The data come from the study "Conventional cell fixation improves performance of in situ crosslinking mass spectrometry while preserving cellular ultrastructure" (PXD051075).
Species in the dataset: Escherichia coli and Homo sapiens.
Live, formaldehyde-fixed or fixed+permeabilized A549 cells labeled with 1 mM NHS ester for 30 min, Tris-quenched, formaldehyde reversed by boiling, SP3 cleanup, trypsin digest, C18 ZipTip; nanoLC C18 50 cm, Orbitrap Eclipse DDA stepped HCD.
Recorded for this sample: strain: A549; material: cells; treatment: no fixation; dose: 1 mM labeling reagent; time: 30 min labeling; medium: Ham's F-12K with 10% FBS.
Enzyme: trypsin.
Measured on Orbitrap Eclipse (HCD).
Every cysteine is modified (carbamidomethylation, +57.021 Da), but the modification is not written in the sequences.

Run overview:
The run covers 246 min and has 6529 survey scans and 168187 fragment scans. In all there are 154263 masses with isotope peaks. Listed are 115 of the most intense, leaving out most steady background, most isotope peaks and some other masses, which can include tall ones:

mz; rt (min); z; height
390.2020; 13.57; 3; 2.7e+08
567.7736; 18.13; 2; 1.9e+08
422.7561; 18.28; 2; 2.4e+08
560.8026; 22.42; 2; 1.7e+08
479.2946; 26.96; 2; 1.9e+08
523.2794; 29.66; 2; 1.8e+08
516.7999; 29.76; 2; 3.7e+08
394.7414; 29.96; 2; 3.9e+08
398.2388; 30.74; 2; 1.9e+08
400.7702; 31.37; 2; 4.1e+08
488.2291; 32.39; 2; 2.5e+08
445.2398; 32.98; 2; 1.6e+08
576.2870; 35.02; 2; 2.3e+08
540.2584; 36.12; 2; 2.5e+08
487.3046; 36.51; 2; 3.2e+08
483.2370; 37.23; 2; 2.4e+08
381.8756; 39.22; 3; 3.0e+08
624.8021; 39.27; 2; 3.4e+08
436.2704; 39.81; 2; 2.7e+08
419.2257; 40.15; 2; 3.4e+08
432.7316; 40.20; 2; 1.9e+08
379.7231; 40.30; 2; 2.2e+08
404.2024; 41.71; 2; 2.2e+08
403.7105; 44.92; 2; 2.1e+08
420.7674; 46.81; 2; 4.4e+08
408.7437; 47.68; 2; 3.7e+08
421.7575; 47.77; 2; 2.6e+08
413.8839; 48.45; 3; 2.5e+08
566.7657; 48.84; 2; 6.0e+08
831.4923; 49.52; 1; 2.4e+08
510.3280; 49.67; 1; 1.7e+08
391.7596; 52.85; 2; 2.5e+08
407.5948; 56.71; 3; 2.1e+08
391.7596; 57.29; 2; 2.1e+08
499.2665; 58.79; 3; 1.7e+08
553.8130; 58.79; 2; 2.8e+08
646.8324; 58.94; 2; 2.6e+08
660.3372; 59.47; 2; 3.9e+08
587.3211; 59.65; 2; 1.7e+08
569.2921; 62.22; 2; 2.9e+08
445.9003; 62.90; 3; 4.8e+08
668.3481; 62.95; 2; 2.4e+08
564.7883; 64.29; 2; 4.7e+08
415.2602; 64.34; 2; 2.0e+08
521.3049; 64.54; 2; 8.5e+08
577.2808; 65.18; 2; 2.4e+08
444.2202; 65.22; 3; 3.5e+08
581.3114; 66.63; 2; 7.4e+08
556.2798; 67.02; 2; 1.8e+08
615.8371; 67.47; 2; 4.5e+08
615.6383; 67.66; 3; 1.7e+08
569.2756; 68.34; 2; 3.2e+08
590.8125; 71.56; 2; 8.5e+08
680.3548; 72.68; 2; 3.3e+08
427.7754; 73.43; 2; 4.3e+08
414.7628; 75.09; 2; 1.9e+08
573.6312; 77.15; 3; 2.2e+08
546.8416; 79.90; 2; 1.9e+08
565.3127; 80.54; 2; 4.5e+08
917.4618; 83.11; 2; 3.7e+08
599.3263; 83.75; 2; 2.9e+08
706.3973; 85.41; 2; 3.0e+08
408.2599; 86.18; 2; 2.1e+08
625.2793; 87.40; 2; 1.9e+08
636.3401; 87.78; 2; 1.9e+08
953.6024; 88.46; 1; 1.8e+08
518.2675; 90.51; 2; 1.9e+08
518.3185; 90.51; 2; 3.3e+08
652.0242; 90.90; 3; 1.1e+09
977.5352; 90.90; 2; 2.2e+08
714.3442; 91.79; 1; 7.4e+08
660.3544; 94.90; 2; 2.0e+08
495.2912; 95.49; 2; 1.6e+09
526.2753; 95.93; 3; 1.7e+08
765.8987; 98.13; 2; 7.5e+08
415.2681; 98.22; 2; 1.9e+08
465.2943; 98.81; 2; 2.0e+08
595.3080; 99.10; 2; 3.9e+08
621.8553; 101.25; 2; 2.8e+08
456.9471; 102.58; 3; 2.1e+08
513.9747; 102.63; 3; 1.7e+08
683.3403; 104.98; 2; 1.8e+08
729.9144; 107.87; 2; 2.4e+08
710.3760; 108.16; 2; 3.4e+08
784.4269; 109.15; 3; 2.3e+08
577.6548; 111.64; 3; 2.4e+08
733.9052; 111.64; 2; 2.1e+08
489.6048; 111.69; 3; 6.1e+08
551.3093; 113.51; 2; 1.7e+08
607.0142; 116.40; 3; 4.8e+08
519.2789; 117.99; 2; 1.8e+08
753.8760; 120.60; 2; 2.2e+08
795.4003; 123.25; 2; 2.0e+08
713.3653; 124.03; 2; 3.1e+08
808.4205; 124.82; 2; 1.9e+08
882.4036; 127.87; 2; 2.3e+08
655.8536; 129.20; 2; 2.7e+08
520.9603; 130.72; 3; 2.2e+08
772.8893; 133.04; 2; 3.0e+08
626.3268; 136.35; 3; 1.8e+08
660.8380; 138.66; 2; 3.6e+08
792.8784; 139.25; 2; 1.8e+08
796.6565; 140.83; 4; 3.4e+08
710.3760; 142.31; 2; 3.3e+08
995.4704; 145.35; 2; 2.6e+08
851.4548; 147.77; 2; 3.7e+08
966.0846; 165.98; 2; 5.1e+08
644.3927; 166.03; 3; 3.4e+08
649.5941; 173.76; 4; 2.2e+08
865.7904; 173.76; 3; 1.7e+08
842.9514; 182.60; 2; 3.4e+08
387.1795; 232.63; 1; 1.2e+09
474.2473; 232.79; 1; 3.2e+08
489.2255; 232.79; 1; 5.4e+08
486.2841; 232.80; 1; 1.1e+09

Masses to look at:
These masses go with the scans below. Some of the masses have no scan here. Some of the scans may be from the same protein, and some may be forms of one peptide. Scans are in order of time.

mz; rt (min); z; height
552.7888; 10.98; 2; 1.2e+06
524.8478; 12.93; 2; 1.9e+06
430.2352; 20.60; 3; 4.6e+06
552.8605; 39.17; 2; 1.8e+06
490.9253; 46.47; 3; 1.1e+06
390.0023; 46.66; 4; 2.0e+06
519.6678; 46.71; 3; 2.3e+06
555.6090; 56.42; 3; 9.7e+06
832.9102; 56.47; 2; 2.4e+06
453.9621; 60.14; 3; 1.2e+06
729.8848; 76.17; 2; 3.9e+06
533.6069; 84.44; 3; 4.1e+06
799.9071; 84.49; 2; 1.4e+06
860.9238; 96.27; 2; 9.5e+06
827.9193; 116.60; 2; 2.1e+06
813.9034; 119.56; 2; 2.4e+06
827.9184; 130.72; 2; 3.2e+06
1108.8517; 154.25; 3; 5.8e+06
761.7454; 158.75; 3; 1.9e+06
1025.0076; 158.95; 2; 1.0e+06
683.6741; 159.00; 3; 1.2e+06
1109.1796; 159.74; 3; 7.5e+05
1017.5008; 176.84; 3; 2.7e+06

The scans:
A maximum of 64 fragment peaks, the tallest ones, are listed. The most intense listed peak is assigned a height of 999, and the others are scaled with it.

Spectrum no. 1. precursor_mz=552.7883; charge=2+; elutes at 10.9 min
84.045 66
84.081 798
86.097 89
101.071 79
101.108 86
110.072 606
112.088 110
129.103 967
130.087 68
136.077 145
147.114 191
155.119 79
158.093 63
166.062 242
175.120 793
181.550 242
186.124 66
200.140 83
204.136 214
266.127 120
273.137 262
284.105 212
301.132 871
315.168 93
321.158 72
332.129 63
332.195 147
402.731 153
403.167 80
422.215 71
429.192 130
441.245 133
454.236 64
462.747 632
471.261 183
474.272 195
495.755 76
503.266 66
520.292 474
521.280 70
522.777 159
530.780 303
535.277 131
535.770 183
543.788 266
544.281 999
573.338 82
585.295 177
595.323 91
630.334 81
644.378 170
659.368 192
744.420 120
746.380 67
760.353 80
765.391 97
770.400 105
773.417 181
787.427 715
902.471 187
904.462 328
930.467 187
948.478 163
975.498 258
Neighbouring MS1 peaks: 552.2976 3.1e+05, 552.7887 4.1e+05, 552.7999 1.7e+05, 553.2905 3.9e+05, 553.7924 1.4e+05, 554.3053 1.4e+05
Candidate peptides:
1) YHQRPTFR - 0.98
Matched peaks: 84.045 [Imm-Q-NH3], 101.071 [Imm-Q], 110.072 [Imm-H], 112.088 [Imm-R-NH3], 136.077 [Imm-Y], 158.093 [y1-NH3], 175.120 [y1], 266.127 [int. HQ], 273.137 [a2], 301.132 [b2], 402.731 [y6²⁺], 429.192 [b3], 462.747 [y7-NH3²⁺], 471.261 [y7²⁺], 503.266 [y4-NH3], 520.292 [y4], 543.788 [parent-H2O²⁺], 544.281 [parent-NH3²⁺], 585.295 [b4], 659.368 [y5-NH3], 765.391 [b6-H2O], 787.427 [y6-NH3], 902.471 [a7], 930.467 [b7]
Probably mixed in: KAMEAVAAQGK (2+), giving 147.114 [y1], 200.140 [b2], 204.136 [y2], 332.195 [y3], 474.272 [y5], 573.338 [y6], 630.334 [b6], 644.378 [y7], 773.417 [y8], 904.462 [y9], 975.498 [y10]

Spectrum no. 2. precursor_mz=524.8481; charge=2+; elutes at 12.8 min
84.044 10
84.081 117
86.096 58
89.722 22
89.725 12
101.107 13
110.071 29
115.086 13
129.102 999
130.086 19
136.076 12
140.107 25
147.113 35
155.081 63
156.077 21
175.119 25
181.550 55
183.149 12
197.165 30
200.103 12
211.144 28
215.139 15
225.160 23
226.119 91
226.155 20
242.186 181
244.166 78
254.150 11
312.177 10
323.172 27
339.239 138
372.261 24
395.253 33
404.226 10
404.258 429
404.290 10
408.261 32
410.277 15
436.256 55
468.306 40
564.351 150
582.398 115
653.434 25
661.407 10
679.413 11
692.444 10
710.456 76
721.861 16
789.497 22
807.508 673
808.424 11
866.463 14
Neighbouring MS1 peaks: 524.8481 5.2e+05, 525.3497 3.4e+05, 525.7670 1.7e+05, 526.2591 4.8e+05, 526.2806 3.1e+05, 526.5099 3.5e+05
Candidate peptides:
1) LKPGAPLKPK - 0.99
Matched peaks: 84.081 [Imm-K-NH3], 86.096 [Imm-L/I], 101.107 [Imm-K], 129.102 [y1-H2O], 130.086 [y1-NH3], 147.113 [y1], 155.081 [int. PG], 183.149 [int. PL-CO], 211.144 [int. PL], 225.160 [b2-NH3], 226.119 [int. PGA], 226.155 [y2-H2O], 242.186 [b2], 244.166 [y2], 323.172 [int. PGAP], 339.239 [b3], 372.261 [y3], 404.258 [y8²⁺], 410.277 [int. APLK], 436.256 [int. PGAPL], 468.306 [y9²⁺], 564.351 [b6], 582.398 [y5], 653.434 [y6], 710.456 [y7], 807.508 [y8]

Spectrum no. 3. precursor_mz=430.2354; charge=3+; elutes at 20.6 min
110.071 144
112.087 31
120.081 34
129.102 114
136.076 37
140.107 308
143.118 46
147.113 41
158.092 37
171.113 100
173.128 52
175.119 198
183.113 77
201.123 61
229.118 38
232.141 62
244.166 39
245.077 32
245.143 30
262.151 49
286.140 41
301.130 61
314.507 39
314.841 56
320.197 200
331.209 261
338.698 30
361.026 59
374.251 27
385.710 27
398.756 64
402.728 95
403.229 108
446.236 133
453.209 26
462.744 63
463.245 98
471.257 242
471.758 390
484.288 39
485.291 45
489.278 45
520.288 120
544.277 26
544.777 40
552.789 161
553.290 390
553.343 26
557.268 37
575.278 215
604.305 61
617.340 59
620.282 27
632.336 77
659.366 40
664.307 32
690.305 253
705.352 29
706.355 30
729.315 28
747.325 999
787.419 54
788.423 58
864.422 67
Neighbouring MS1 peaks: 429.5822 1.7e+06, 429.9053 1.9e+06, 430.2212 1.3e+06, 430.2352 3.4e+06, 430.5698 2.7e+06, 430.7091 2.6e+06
Relative to scan 1, this peptide measures about 184.12 Da heavier. Shared peaks include that scan's y1, y4, y6²⁺ and y7²⁺.
Candidate peptides:
1) K(prop)YHQRPTFR - 0.90
Matched peaks: 110.071 [Imm-H], 112.087 [Imm-R-NH3], 120.081 [Imm-F], 136.076 [Imm-Y], 158.092 [y1-NH3], 175.119 [y1], 314.507 [y7³⁺], 320.197 [a2], 338.698 [y5²⁺], 402.728 [y6²⁺], 462.744 [y7-NH3²⁺], 471.257 [y7²⁺], 520.288 [y4], 544.277 [y8-NH3²⁺], 552.789 [y8²⁺], 659.366 [y5-NH3], 787.419 [y6-NH3]

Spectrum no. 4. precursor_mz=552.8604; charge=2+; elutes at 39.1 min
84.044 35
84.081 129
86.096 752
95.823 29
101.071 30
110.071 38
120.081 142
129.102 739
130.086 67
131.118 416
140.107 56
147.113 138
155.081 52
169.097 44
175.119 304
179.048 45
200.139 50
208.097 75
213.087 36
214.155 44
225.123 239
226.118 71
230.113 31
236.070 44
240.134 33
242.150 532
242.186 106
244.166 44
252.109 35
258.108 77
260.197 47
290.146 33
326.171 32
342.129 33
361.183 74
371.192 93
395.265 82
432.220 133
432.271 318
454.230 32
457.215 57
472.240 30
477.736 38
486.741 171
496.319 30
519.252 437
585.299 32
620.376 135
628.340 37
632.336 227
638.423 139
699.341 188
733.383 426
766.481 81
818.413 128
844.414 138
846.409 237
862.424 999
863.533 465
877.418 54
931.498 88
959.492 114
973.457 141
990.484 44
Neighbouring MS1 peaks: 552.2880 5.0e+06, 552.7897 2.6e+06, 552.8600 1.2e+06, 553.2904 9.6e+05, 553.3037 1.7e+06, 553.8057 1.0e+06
Compared with scan 2, the neutral mass is about 56.02 Da heavier. The peaks in common include that scan's b2, y1 and y2. Shifted by that mass, divided by the ion's charge: scan 2's y5 to 638.423, y7 to 766.481, y8 to 863.533, y8²⁺ to 432.271, y9²⁺ to 496.319.
Candidate peptides:
1) LKPGAPLK(prop)PK - 0.65
Matched peaks: 84.081 [Imm-K-NH3], 86.096 [Imm-L/I], 129.102 [y1-H2O], 130.086 [y1-NH3], 147.113 [y1], 226.118 [int. PGA], 242.186 [b2], 244.166 [y2], 395.265 [int. PLK(prop)], 432.271 [y8²⁺], 496.319 [y9²⁺], 620.376 [int. PGAPLK(prop)], 638.423 [y5], 766.481 [y7], 863.533 [y8]

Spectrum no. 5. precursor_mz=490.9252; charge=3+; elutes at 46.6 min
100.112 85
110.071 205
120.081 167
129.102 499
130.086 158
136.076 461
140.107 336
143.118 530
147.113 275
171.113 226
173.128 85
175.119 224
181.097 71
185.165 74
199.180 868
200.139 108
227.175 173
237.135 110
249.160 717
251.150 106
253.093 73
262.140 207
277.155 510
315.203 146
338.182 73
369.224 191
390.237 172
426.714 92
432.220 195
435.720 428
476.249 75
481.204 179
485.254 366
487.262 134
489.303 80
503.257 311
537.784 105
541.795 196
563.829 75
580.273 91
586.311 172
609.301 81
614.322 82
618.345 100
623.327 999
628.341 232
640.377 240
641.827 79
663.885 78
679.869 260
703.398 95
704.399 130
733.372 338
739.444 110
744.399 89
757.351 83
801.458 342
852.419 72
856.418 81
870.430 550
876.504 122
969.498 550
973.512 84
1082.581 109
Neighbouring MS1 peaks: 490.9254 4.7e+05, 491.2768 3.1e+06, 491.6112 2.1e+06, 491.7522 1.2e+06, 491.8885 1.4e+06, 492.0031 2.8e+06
Candidate peptides:
1) GIEPTGN(deam)MVKQPAK - 0.95
Matched peaks: 129.102 [y1-H2O], 130.086 [y1-NH3], 143.118 [a2], 147.113 [y1], 171.113 [b2], 200.139 [y2-H2O], 315.203 [y3], 485.254 [parent-NH3³⁺], 487.262 [y9²⁺], 537.784 [y10²⁺], 586.311 [y11²⁺], 641.827 [y12-H2O²⁺], 801.458 [y7], 973.512 [y9]

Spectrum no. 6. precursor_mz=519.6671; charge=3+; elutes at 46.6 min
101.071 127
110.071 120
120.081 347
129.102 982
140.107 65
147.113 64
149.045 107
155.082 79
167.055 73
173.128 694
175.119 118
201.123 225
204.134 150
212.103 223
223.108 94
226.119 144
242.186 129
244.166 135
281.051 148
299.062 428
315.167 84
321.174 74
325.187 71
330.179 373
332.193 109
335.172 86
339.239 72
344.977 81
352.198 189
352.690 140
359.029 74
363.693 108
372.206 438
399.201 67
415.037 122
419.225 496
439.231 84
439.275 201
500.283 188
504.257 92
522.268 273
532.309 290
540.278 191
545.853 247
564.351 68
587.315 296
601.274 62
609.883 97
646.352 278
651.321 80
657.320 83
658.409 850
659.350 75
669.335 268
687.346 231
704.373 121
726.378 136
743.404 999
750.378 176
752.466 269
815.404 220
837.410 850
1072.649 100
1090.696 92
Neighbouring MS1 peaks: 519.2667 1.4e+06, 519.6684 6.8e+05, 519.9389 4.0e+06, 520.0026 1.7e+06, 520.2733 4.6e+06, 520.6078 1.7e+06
Candidate peptides:
1) LKPGAPLKPK(prop)LNPK - 0.35
Matched peaks: 129.102 [y1-H2O], 147.113 [y1], 242.186 [b2], 244.166 [y2], 339.239 [b3], 439.275 [y12³⁺], 545.853 [y9²⁺], 564.351 [b6], 609.883 [y11²⁺], 658.409 [y12²⁺], 752.466 [y6], 1090.696 [y9]

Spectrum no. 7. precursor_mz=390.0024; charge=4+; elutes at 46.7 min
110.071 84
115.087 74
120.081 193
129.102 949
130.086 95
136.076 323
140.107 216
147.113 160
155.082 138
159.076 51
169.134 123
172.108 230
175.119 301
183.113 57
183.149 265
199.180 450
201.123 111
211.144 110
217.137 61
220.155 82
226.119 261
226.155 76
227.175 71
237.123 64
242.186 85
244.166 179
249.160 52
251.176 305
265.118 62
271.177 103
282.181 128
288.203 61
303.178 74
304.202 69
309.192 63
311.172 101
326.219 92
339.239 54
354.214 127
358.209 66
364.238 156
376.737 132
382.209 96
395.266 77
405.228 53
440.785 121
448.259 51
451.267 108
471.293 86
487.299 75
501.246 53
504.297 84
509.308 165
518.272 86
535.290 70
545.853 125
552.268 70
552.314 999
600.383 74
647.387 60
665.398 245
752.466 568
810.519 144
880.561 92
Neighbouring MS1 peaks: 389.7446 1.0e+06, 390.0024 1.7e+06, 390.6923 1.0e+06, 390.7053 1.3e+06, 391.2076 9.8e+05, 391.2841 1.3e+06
Against scan 2, this peptide measures about 508.30 Da heavier. Recurring here: that scan's b2, b3, y1 and y2. Moved by the same mass: scan 2's y3 to 880.561 (y7 here).
Candidate peptides:
1) LKPGAPLKPK(prop)LNPK - 0.85
Matched peaks: 129.102 [y1-H2O], 130.086 [y1-NH3], 147.113 [y1], 226.155 [y2-H2O], 242.186 [b2], 244.166 [y2], 339.239 [b3], 358.209 [y3], 364.238 [y9³⁺], 376.737 [y6²⁺], 440.785 [y7²⁺], 471.293 [y4], 545.853 [y9²⁺], 752.466 [y6], 880.561 [y7]

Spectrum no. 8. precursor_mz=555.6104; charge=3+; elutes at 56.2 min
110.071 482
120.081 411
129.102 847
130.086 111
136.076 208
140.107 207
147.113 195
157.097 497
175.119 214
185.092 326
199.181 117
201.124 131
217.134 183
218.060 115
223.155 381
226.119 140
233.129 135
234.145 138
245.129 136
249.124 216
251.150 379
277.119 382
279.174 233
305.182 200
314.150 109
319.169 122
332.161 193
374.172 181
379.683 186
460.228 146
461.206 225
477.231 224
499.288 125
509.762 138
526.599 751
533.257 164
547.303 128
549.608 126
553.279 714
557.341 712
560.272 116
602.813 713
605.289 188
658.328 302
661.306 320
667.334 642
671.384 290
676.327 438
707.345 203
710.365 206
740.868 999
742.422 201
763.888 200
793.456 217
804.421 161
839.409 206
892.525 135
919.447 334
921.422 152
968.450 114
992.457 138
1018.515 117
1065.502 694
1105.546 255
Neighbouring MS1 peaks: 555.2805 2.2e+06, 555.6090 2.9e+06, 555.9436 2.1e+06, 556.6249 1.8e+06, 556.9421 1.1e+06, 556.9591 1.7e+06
Candidate peptides:
1) SPFEVSVDKAQGDASK - 0.99
Matched peaks: 120.081 [Imm-F], 129.102 [y1-H2O], 130.086 [y1-NH3], 147.113 [y1], 157.097 [a2], 185.092 [b2], 217.134 [int. PF-CO], 234.145 [y2], 245.129 [int. PF], 249.124 [int. FE-CO], 277.119 [int. FE], 305.182 [y3], 314.150 [b3-H2O], 332.161 [b3], 374.172 [int. PFE], 460.228 [y9²⁺], 461.206 [b4], 477.231 [y5], 509.762 [y10²⁺], 526.599 [y15³⁺], 549.608 [parent-H2O³⁺], 553.279 [y11²⁺], 560.272 [b5], 602.813 [y12²⁺], 605.289 [y6], 667.334 [y13²⁺], 676.327 [y7], 740.868 [y14²⁺], 804.421 [y8], 919.447 [y9], 1018.515 [y10], 1105.546 [y11]

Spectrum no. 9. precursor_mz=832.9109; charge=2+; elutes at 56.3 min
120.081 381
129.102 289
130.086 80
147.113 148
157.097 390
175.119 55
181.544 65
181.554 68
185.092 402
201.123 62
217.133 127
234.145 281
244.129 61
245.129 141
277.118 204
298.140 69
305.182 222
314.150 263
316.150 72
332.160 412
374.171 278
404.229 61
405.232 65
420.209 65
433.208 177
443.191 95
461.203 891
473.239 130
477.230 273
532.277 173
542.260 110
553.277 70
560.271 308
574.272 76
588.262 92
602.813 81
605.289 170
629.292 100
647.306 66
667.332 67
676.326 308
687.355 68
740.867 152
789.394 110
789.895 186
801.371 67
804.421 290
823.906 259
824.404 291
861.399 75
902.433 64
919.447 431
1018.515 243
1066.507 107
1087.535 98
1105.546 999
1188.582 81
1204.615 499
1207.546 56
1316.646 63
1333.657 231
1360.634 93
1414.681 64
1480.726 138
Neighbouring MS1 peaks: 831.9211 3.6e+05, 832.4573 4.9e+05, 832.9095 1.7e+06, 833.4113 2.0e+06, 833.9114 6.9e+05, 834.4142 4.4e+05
Same neutral mass as scan 8, at another charge and at about the same time. Recurring here: scan 8's y8, y9, y10, y11, y11²⁺, y12²⁺, y13²⁺ and y14²⁺.
Candidate peptides:
1) SPFEVSVDKAQGDASK - 0.99
Matched peaks: 120.081 [Imm-F], 129.102 [y1-H2O], 130.086 [y1-NH3], 147.113 [y1], 157.097 [a2], 185.092 [b2], 217.133 [int. PF-CO], 234.145 [y2], 244.129 [int. DK], 245.129 [int. PF], 277.118 [int. FE], 298.140 [int. EVS-H2O], 305.182 [y3], 314.150 [b3-H2O], 316.150 [int. EVS], 332.160 [b3], 374.171 [int. PFE], 420.209 [y4], 433.208 [a4], 443.191 [b4-H2O], 461.203 [b4], 473.239 [int. PFEV], 477.230 [y5], 532.277 [a5], 542.260 [b5-H2O], 553.277 [y11²⁺], 560.271 [b5], 588.262 [y6-NH3], 602.813 [y12²⁺], 605.289 [y6], 629.292 [b6-H2O], 647.306 [b6], 667.332 [y13²⁺], 676.326 [y7], 740.867 [y14²⁺], 789.394 [y15²⁺], 789.895 [y15²⁺+i], 804.421 [y8], 823.906 [parent-H2O²⁺], 824.404 [parent-NH3²⁺], 861.399 [b8], 919.447 [y9], 1018.515 [y10], 1087.535 [y11-H2O], 1105.546 [y11], 1188.582 [b11], 1204.615 [y12], 1333.657 [y13], 1360.634 [b13], 1480.726 [y14]

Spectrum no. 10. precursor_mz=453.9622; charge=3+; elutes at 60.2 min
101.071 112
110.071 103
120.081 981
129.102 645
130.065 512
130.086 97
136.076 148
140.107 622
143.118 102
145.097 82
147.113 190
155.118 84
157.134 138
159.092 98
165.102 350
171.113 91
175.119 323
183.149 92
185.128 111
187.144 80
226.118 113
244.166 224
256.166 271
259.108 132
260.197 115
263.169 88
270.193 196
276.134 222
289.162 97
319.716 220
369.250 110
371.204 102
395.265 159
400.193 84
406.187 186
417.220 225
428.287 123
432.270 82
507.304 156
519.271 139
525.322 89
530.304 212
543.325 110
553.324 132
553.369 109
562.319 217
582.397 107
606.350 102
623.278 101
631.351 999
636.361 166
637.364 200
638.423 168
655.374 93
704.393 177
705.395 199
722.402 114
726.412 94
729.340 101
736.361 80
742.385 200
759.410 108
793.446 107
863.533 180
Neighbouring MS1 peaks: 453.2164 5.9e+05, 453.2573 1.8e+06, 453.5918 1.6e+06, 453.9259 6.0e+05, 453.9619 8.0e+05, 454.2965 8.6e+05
Candidate peptides:
1) AK(prop)LKPGAPLK(prop)PK - 0.40
Matched peaks: 129.102 [y1-H2O], 130.086 [y1-NH3], 147.113 [y1], 185.128 [b3²⁺], 244.166 [y2], 256.166 [b2], 319.716 [y5²⁺], 369.250 [b3], 428.287 [y3], 432.270 [y8²⁺], 638.423 [y5], 863.533 [y8]

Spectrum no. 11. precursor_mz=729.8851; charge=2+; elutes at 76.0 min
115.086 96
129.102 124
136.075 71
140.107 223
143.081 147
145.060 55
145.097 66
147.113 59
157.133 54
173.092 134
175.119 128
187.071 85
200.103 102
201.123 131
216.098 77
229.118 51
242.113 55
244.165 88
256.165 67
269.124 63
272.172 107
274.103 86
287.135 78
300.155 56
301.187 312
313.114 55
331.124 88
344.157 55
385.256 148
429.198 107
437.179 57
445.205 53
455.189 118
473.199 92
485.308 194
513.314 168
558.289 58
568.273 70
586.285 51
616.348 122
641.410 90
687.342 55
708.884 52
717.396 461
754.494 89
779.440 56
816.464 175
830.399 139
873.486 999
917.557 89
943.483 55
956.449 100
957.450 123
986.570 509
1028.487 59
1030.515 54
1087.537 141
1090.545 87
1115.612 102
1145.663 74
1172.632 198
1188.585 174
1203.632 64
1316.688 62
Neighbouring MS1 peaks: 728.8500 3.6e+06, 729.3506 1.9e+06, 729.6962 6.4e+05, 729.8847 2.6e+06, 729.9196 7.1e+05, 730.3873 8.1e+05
Candidate peptides:
1) AAGSGELGVTMK(prop)GPK - 0.90
Matched peaks: 115.086 [a2], 129.102 [y1-H2O], 143.081 [b2], 145.060 [int. GS], 147.113 [y1], 187.071 [int. GE], 200.103 [b3], 201.123 [int. VT], 216.098 [int. AGS], 244.165 [y2], 269.124 [b4-H2O], 274.103 [int. SGE], 287.135 [b4], 300.155 [int. GEL], 301.187 [y3], 331.124 [int. GSGE], 344.157 [b5], 445.205 [a6], 455.189 [b6-H2O], 473.199 [b6], 485.308 [y4], 558.289 [a7], 568.273 [b7-H2O], 586.285 [b7], 616.348 [y5], 717.396 [y6], 816.464 [y7], 873.486 [y8], 956.449 [b11-H2O], 986.570 [y9], 1115.612 [y10], 1172.632 [y11], 1316.688 [y13]

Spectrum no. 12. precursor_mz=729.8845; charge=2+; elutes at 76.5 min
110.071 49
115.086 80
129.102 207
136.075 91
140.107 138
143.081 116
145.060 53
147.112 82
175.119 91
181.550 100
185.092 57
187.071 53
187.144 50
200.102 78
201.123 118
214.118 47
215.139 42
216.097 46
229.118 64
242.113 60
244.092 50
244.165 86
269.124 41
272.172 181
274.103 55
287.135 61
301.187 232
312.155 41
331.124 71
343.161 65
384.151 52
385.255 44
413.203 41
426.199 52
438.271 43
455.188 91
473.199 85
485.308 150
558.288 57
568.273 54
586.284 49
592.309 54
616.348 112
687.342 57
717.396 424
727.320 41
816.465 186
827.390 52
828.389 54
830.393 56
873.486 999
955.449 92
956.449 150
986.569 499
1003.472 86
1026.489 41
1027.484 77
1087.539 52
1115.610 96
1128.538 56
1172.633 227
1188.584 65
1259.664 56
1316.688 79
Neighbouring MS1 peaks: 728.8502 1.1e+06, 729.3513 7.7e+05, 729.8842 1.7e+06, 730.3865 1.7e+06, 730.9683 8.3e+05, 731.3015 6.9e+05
The same precursor as scan 11. The peaks in common include that scan's y5, y6, y7, y8, y9, y10, y11 and y13.
Candidate peptides:
1) AAGSGELGVTMK(prop)GPK - 0.90
Matched peaks: 115.086 [a2], 129.102 [y1-H2O], 143.081 [b2], 145.060 [int. GS], 147.112 [y1], 187.071 [int. GE], 200.102 [b3], 201.123 [int. VT], 216.097 [int. AGS], 244.165 [y2], 269.124 [b4-H2O], 274.103 [int. SGE], 287.135 [b4], 301.187 [y3], 331.124 [int. GSGE], 455.188 [b6-H2O], 473.199 [b6], 485.308 [y4], 558.288 [a7], 568.273 [b7-H2O], 586.284 [b7], 616.348 [y5], 717.396 [y6], 816.465 [y7], 873.486 [y8], 956.449 [b11-H2O], 986.569 [y9], 1115.610 [y10], 1172.633 [y11], 1259.664 [y12], 1316.688 [y13]

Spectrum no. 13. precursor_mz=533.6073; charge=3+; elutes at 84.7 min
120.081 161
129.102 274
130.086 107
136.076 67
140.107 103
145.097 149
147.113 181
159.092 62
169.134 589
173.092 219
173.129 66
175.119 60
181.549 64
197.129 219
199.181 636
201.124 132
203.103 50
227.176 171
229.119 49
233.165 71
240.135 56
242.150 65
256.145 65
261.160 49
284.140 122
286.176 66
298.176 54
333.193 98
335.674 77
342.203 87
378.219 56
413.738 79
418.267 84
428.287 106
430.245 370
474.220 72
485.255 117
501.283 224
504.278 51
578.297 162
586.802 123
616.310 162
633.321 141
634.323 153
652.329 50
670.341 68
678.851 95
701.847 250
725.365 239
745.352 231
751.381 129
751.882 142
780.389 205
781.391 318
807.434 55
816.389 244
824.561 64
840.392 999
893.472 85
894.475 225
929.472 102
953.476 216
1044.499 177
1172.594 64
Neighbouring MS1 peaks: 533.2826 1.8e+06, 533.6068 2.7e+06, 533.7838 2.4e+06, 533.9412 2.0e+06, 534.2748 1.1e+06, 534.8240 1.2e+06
Candidate peptides:
1) PVTEKDLAEDAPWK - 0.99
Matched peaks: 129.102 [y1-H2O], 130.086 [y1-NH3], 147.113 [y1], 159.092 [Imm-W], 169.134 [a2], 197.129 [b2], 298.176 [b3], 333.193 [y2], 335.674 [b6²⁺], 430.245 [y3], 474.220 [int. TEKD], 501.283 [y4], 586.802 [y10²⁺], 616.310 [y5], 652.329 [b6-H2O], 670.341 [b6], 701.847 [y12²⁺], 745.352 [y6], 751.381 [y13²⁺], 751.882 [y13²⁺+i], 816.389 [y7], 929.472 [y8], 1044.499 [y9], 1172.594 [y10]
Probably mixed in: TALFEEISR (2+), giving 173.092 [b2], 175.119 [y1], 286.176 [b3], 504.278 [y4], 633.321 [y5], 780.389 [y6], 893.472 [y7]

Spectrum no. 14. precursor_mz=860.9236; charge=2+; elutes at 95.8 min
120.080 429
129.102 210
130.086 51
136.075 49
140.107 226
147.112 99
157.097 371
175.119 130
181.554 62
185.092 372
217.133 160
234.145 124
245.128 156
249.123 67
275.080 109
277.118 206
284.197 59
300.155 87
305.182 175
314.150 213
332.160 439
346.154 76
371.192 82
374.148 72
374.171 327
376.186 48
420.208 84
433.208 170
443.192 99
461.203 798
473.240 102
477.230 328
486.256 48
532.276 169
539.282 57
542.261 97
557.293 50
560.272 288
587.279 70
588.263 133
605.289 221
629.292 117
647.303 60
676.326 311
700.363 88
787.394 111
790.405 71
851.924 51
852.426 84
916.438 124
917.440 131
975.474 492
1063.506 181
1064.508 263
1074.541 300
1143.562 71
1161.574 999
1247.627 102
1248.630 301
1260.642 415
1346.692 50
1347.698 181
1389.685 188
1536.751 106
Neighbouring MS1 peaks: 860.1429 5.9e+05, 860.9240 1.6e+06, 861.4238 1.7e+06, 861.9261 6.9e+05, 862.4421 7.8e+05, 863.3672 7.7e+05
Against scan 8, the neutral mass is about 56.02 Da heavier. Shared peaks include that scan's b4, b5, y1, y2, y3, y5, y6 and y7. Moved by the same mass: that scan's y9 to 975.474, y10 to 1074.541, y11 to 1161.574.
Candidate peptides:
1) SPFEVSVDK(prop)AQGDASK - 0.90
Matched peaks: 120.080 [Imm-F], 129.102 [y1-H2O], 130.086 [y1-NH3], 147.112 [y1], 157.097 [a2], 185.092 [b2], 217.133 [int. PF-CO], 234.145 [y2], 245.128 [int. PF], 249.123 [int. FE-CO], 277.118 [int. FE], 300.155 [int. DK(prop)], 305.182 [y3], 314.150 [b3-H2O], 332.160 [b3], 371.192 [int. DK(prop)A], 374.171 [int. PFE], 376.186 [int. FEV], 420.208 [y4], 433.208 [a4], 443.192 [b4-H2O], 461.203 [b4], 473.240 [int. PFEV], 477.230 [y5], 486.256 [int. SVDK(prop)], 532.276 [a5], 542.261 [b5-H2O], 560.272 [b5], 587.279 [y6-H2O], 588.263 [y6-NH3], 605.289 [y6], 629.292 [b6-H2O], 647.303 [b6], 676.326 [y7], 851.924 [parent-H2O²⁺], 852.426 [parent-H2O²⁺+i], 975.474 [y9], 1074.541 [y10], 1143.562 [y11-H2O], 1161.574 [y11], 1260.642 [y12], 1389.685 [y13], 1536.751 [y14]

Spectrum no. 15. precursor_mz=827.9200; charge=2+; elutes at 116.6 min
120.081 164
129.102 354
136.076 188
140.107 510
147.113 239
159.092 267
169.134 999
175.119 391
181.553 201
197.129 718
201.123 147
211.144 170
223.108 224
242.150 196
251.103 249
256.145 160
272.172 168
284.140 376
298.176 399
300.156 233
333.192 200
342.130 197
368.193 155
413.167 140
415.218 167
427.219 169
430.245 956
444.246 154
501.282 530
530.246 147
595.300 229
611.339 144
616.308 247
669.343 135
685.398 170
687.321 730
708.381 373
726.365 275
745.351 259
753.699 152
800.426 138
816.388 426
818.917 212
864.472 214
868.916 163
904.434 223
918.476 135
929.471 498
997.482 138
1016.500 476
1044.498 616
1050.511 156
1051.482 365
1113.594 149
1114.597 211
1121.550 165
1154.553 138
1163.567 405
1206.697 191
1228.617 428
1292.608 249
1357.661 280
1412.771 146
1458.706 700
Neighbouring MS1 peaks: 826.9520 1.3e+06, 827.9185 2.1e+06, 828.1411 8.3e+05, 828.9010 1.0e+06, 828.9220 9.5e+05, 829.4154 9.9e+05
Against scan 13, this peptide measures about 56.03 Da heavier. The peaks in common include that scan's y2, y3, y4, y5, y6, y7, y8 and y9. Moved by the same mass: scan 13's b6 to 726.365, y10 to 1228.617.
Candidate peptides:
1) PVTEK(prop)DLAEDAPWK - 0.90
Matched peaks: 129.102 [y1-H2O], 147.113 [y1], 159.092 [Imm-W], 169.134 [a2], 197.129 [b2], 201.123 [int. VT], 256.145 [int. PW-CO], 284.140 [int. PW], 298.176 [b3], 300.156 [int. K(prop)D], 333.192 [y2], 413.167 [int. EDAP], 415.218 [int. TEK(prop)], 427.219 [b4], 430.245 [y3], 501.282 [y4], 530.246 [int. TEK(prop)D], 611.339 [b5], 616.308 [y5], 726.365 [b6], 745.351 [y6], 816.388 [y7], 818.917 [parent-H2O²⁺], 929.471 [y8], 1044.498 [y9], 1154.553 [b10], 1228.617 [y10], 1357.661 [y11], 1458.706 [y12]

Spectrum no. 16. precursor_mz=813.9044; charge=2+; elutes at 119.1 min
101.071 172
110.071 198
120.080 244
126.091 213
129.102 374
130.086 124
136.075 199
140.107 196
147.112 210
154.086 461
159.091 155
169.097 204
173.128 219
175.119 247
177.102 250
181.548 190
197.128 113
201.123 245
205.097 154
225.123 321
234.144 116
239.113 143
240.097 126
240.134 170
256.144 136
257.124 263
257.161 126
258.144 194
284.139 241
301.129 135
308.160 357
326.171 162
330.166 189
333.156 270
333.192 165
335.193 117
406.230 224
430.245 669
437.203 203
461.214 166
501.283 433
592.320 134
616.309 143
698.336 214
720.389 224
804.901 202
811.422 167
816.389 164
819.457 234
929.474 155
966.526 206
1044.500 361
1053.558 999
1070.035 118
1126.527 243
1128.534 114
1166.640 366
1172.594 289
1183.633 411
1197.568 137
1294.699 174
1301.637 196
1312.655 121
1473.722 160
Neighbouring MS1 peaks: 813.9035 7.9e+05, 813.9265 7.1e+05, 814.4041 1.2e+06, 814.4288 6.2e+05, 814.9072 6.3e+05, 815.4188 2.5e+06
Against scan 13, this peptide measures about 27.99 Da heavier. Shared peaks include scan 13's y2, y3, y4, y5, y7, y8, y9 and y10. Shifted by that mass: scan 13's b2 to 225.123, b3 to 326.171, b6 to 698.336.
Candidate peptides:
1) (fo)-PVTEKDLAEDAPWK - 0.85
Matched peaks: 129.102 [y1-H2O], 130.086 [y1-NH3], 147.112 [y1], 159.091 [Imm-W], 197.128 [a2], 225.123 [b2], 308.160 [b3-H2O], 326.171 [b3], 330.166 [int. VTE], 333.192 [y2], 430.245 [y3], 437.203 [b4-H2O], 501.283 [y4], 616.309 [y5], 698.336 [b6], 804.901 [parent-H2O²⁺], 811.422 [b7], 816.389 [y7], 929.474 [y8], 1044.500 [y9], 1126.527 [b10], 1172.594 [y10], 1197.568 [b11], 1301.637 [y11]

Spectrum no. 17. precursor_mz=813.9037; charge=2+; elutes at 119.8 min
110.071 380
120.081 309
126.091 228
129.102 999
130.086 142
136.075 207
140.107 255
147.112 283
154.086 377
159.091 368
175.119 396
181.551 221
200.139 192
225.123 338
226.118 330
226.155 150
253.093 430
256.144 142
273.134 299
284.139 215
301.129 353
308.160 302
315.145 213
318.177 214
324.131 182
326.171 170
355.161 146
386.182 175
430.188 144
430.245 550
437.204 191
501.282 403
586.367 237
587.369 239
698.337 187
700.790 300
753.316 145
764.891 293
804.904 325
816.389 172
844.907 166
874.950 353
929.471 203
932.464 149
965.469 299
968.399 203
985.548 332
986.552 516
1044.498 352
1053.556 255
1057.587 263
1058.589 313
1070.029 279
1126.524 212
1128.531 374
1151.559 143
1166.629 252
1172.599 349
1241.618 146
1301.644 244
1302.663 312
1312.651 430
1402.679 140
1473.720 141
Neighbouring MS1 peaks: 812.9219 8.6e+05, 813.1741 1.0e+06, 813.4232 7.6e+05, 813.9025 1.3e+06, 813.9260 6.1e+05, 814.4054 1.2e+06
Same precursor as scan 16. Shared peaks include that scan's y1, y3, y4, y7, y8, y9, y10 and y11.
Candidate peptides:
1) (fo)-PVTEKDLAEDAPWK - 0.85
Matched peaks: 129.102 [y1-H2O], 130.086 [y1-NH3], 147.112 [y1], 159.091 [Imm-W], 225.123 [b2], 308.160 [b3-H2O], 326.171 [b3], 430.245 [y3], 437.204 [b4-H2O], 501.282 [y4], 698.337 [b6], 804.904 [parent-H2O²⁺], 816.389 [y7], 929.471 [y8], 1044.498 [y9], 1126.524 [b10], 1172.599 [y10], 1301.644 [y11], 1402.679 [y12]

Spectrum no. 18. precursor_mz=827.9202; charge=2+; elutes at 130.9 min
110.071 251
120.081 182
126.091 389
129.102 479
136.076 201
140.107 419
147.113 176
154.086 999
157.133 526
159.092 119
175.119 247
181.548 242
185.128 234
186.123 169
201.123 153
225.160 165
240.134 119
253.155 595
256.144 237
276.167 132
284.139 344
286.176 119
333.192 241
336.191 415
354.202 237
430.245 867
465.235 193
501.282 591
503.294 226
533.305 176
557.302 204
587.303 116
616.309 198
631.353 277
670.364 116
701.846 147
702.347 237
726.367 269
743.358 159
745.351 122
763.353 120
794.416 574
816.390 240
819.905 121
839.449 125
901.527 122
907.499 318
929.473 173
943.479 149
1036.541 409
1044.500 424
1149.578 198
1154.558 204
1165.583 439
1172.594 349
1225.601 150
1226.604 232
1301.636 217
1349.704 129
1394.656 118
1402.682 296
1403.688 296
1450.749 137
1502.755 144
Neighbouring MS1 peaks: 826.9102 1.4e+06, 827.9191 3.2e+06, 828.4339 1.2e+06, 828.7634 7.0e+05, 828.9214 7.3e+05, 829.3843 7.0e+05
Candidate peptides: not identified

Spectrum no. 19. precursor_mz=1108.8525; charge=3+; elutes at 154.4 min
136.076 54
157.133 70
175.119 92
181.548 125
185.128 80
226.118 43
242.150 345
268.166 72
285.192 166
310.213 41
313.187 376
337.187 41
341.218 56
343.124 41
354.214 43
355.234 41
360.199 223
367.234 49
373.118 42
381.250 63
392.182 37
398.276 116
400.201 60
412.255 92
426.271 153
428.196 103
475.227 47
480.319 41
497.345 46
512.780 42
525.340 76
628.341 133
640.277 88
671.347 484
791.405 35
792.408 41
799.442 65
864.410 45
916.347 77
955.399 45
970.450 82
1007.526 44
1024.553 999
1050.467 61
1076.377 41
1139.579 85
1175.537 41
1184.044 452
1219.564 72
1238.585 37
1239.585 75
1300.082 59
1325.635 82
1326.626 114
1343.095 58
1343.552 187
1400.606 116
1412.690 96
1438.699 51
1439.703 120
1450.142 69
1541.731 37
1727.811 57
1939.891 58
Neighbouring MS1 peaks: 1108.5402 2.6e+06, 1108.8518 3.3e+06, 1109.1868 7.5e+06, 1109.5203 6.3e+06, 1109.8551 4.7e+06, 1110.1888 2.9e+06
Candidate peptides:
1) ALGALVDSCAPGLCPDWESWDPQKPVDNAR - 0.99
Matched peaks: 157.133 [a2], 175.119 [y1], 185.128 [b2], 226.118 [int. PQ], 242.150 [b3], 268.166 [int. PGL], 285.192 [a4], 313.187 [b4], 341.218 [int. GALV], 354.214 [int. PQK], 355.234 [int. LGAL], 360.199 [y3], 373.118 [int. CPD], 398.276 [a5], 426.271 [b5], 428.196 [int. PGLC], 475.227 [y4], 497.345 [a6], 512.780 [y9²⁺], 525.340 [b6], 640.277 [int. PGLCPD], 671.347 [y6], 799.442 [y7], 864.410 [y14²⁺], 970.450 [y16²⁺], 1007.526 [y9-NH3], 1024.553 [y9], 1050.467 [y17²⁺], 1139.579 [y10], 1175.537 [y20-NH3²⁺], 1184.044 [y20²⁺], 1219.564 [y21²⁺], 1343.095 [y23²⁺], 1400.606 [y24²⁺], 1412.690 [y12], 1450.142 [y25²⁺], 1541.731 [y13], 1727.811 [y14], 1939.891 [y16]
Probably mixed in: DLYANTVLSGGTTMYPGIADR (2+), giving 392.182 [b3], 628.341 [y6], 791.405 [y7], 1238.585 [y12], 1438.699 [y14]

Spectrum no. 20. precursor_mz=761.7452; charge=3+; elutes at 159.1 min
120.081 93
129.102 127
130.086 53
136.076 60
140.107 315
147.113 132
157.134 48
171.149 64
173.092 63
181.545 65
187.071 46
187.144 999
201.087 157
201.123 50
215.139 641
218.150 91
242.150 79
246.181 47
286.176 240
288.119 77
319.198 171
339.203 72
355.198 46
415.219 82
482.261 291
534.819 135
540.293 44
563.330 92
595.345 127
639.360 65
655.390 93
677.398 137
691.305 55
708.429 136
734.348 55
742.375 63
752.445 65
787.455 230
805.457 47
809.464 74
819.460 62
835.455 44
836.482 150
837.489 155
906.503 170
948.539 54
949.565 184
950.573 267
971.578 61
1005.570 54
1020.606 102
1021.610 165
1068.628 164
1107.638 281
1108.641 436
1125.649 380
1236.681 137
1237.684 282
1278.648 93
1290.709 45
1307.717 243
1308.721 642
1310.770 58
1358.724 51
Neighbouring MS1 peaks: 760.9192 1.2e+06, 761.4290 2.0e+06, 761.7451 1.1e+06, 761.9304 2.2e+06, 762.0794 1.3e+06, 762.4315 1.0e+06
Candidate peptides:
1) AAGSGELGVTMK(prop)GPK(prop)GLEELVK - 0.40
Matched peaks: 129.102 [y1-H2O], 130.086 [y1-NH3], 147.113 [y1], 246.181 [y2], 339.203 [int. K(prop)GP], 534.819 [y9²⁺], 563.330 [y10²⁺], 655.390 [y11²⁺], 742.375 [b9], 787.455 [y7], 971.578 [y8], 1068.628 [y9], 1107.638 [y10-H2O], 1125.649 [y10]

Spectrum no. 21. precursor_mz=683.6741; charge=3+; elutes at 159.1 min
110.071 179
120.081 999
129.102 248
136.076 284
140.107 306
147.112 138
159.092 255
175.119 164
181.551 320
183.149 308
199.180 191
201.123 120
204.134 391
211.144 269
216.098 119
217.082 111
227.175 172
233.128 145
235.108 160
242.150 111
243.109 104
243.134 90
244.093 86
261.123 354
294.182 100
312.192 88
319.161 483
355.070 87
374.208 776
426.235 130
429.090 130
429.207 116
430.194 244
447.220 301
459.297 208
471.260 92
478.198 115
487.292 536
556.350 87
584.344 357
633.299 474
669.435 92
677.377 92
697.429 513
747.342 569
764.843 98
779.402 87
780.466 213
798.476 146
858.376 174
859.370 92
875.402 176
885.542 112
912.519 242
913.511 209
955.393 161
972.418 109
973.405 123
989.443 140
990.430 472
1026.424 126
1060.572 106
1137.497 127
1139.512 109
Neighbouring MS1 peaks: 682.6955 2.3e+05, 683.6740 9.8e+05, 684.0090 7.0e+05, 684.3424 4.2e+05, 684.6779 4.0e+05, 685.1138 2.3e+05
Candidate peptides:
1) IPYLPITNFN(deam)QNWQDGK - 0.90
Matched peaks: 120.081 [Imm-F], 129.102 [y1-H2O], 136.076 [Imm-Y], 147.112 [y1], 159.092 [Imm-W], 183.149 [a2], 204.134 [y2], 211.144 [b2], 216.098 [int. TN], 233.128 [int. PY-CO], 243.109 [int. QN], 244.093 [int. N(deam)Q], 261.123 [int. PY], 294.182 [int. PIT-H2O], 312.192 [int. PIT], 319.161 [y3], 374.208 [b3], 426.235 [int. PITN], 429.207 [y4-H2O], 430.194 [y4-NH3], 447.220 [y4], 459.297 [a4], 471.260 [int. PYLP], 487.292 [b4], 556.350 [a5], 584.344 [b5], 633.299 [y5], 669.435 [a6], 697.429 [b6], 747.342 [y6], 780.466 [b7-H2O], 798.476 [b7], 858.376 [y7-NH3], 875.402 [y7], 912.519 [b8], 972.418 [y8-H2O], 973.405 [y8-NH3], 990.430 [y8], 1137.497 [y9]

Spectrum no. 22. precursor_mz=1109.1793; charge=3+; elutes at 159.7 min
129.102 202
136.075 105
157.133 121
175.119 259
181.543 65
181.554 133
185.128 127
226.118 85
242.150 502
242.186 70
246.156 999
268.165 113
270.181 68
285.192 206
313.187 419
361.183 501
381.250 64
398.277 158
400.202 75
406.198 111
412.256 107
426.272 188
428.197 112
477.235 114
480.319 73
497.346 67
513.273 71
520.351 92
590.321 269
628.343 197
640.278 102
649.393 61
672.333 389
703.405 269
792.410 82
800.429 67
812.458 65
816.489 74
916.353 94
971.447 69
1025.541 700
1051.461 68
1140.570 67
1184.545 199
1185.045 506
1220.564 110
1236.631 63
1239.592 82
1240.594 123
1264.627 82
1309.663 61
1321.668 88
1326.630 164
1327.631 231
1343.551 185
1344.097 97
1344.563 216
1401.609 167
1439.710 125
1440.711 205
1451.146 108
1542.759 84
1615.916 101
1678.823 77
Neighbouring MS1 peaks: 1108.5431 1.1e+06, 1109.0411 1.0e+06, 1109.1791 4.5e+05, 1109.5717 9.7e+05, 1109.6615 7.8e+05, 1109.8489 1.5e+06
Relative to scan 19, the neutral mass is about 0.98 Da heavier. Shared peaks include scan 19's b2, b3, b4, b5 and y1. Moved by the same mass, divided by the ion's charge: that scan's y3 to 361.183, y6 to 672.333, y7 to 800.429, y9 to 1025.541, y9²⁺ to 513.273.
Candidate peptides:
1) ALGALVDSCAPGLCPDWESWDPQKPVDN(deam)AR - 0.90
Matched peaks: 157.133 [a2], 175.119 [y1], 185.128 [b2], 226.118 [int. PQ], 242.150 [b3], 246.156 [y2], 268.165 [int. PGL], 285.192 [a4], 313.187 [b4], 361.183 [y3], 398.277 [a5], 426.272 [b5], 428.197 [int. PGLC], 513.273 [y9²⁺], 640.278 [int. PGLCPD], 672.333 [y6], 800.429 [y7], 1025.541 [y9], 1140.570 [y10], 1184.545 [y20²⁺], 1185.045 [y20²⁺+i], 1326.630 [y11], 1327.631 [y11+i]

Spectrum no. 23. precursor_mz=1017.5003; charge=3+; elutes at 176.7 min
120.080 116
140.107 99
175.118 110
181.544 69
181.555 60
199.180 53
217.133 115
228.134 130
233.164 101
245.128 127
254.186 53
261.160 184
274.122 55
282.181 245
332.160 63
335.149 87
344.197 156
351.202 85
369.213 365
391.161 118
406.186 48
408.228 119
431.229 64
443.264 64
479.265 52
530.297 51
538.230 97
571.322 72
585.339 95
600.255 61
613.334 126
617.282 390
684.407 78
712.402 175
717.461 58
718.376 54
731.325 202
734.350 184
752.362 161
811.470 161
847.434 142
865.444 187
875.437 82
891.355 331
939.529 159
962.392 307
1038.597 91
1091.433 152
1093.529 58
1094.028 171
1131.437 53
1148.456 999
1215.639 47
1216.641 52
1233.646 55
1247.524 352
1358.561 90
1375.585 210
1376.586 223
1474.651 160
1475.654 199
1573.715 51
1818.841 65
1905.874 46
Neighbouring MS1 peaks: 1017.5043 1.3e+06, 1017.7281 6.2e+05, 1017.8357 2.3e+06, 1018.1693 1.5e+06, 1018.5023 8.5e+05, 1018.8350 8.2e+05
Candidate peptides:
1) IFFAGDTIPK(prop)SPFVVQVGEACNPNACR - 0.90
Matched peaks: 120.080 [Imm-F], 175.118 [y1], 217.133 [int. PF-CO], 228.134 [int. VQ], 233.164 [a2], 245.128 [int. PF], 254.186 [int. PK(prop)-CO], 261.160 [b2], 282.181 [int. PK(prop)], 332.160 [int. SPF], 335.149 [y2], 344.197 [int. PFV], 351.202 [int. PK(prop)S-H2O], 369.213 [int. PK(prop)S], 391.161 [int. FAGD], 406.186 [y3], 408.228 [b3], 431.229 [int. SPFV], 443.264 [int. PFVV], 479.265 [b4], 571.322 [int. PFVVQ], 600.255 [y5-NH3], 613.334 [int. PK(prop)SPF], 617.282 [y5], 712.402 [int. PK(prop)SPFV], 731.325 [y6], 734.350 [b7-H2O], 752.362 [b7], 847.434 [b8-H2O], 865.444 [b8], 891.355 [y7], 962.392 [y8], 1091.433 [y9], 1093.529 [y19²⁺], 1131.437 [y10-NH3], 1148.456 [y10], 1215.639 [b11-H2O], 1216.641 [b11-H2O+i], 1233.646 [b11], 1247.524 [y11], 1358.561 [y12-NH3], 1375.585 [y12], 1376.586 [y12+i], 1474.651 [y13], 1475.654 [y13+i], 1573.715 [y14]

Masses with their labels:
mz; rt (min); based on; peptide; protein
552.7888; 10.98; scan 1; YHQRPTFR; FLNB
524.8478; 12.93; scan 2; LKPGAPLKPK; FLNB
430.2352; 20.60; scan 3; K(prop)YHQRPTFR; FLNB
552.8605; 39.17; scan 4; LKPGAPLK(prop)PK (uncertain); FLNB, if the peptide is right
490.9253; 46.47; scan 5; GIEPTGN(deam)MVKQPAK; FLNB
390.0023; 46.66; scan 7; LKPGAPLKPK(prop)LNPK; FLNB
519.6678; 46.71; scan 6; LKPGAPLKPK(prop)LNPK (only a guess); FLNB, if the peptide is right
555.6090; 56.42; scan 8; SPFEVSVDKAQGDASK; FLNB
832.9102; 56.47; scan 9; SPFEVSVDKAQGDASK; FLNB
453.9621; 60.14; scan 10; AK(prop)LKPGAPLK(prop)PK (only a guess); FLNB, if the peptide is right
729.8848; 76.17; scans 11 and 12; AAGSGELGVTMK(prop)GPK; FLNB
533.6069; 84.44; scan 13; PVTEKDLAEDAPWK; FLNB
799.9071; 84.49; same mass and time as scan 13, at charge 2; PVTEKDLAEDAPWK; FLNB
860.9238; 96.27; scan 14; SPFEVSVDK(prop)AQGDASK; FLNB
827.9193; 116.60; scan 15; PVTEK(prop)DLAEDAPWK; FLNB
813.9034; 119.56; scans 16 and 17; (fo)-PVTEKDLAEDAPWK; FLNB
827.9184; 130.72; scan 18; not assigned; -
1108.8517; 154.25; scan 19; ALGALVDSCAPGLCPDWESWDPQKPVDNAR; FLNB
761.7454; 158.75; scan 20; AAGSGELGVTMK(prop)GPK(prop)GLEELVK (only a guess); FLNB, if the peptide is right
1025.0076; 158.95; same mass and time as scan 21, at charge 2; IPYLPITNFN(deam)QNWQDGK; FLNB
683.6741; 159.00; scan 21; IPYLPITNFN(deam)QNWQDGK; FLNB
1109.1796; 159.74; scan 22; ALGALVDSCAPGLCPDWESWDPQKPVDN(deam)AR; FLNB
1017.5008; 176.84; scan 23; IFFAGDTIPK(prop)SPFVVQVGEACNPNACR; FLNB

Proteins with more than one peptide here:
- Scans 1, 2, 3, 5, 7, 8, 9, 11, 12, 13, 14, 15, 16, 17, 19, 21, 22 and 23: 11 peptides of Filamin-B (FLNB, O75369). These scans cover residues 2-15, 65-73, 153-199, 242-255, 263-276, 341-356, 430-456 and 481-495 of its 2602 residues. Scans 4, 6, 10 and 20 may belong here too.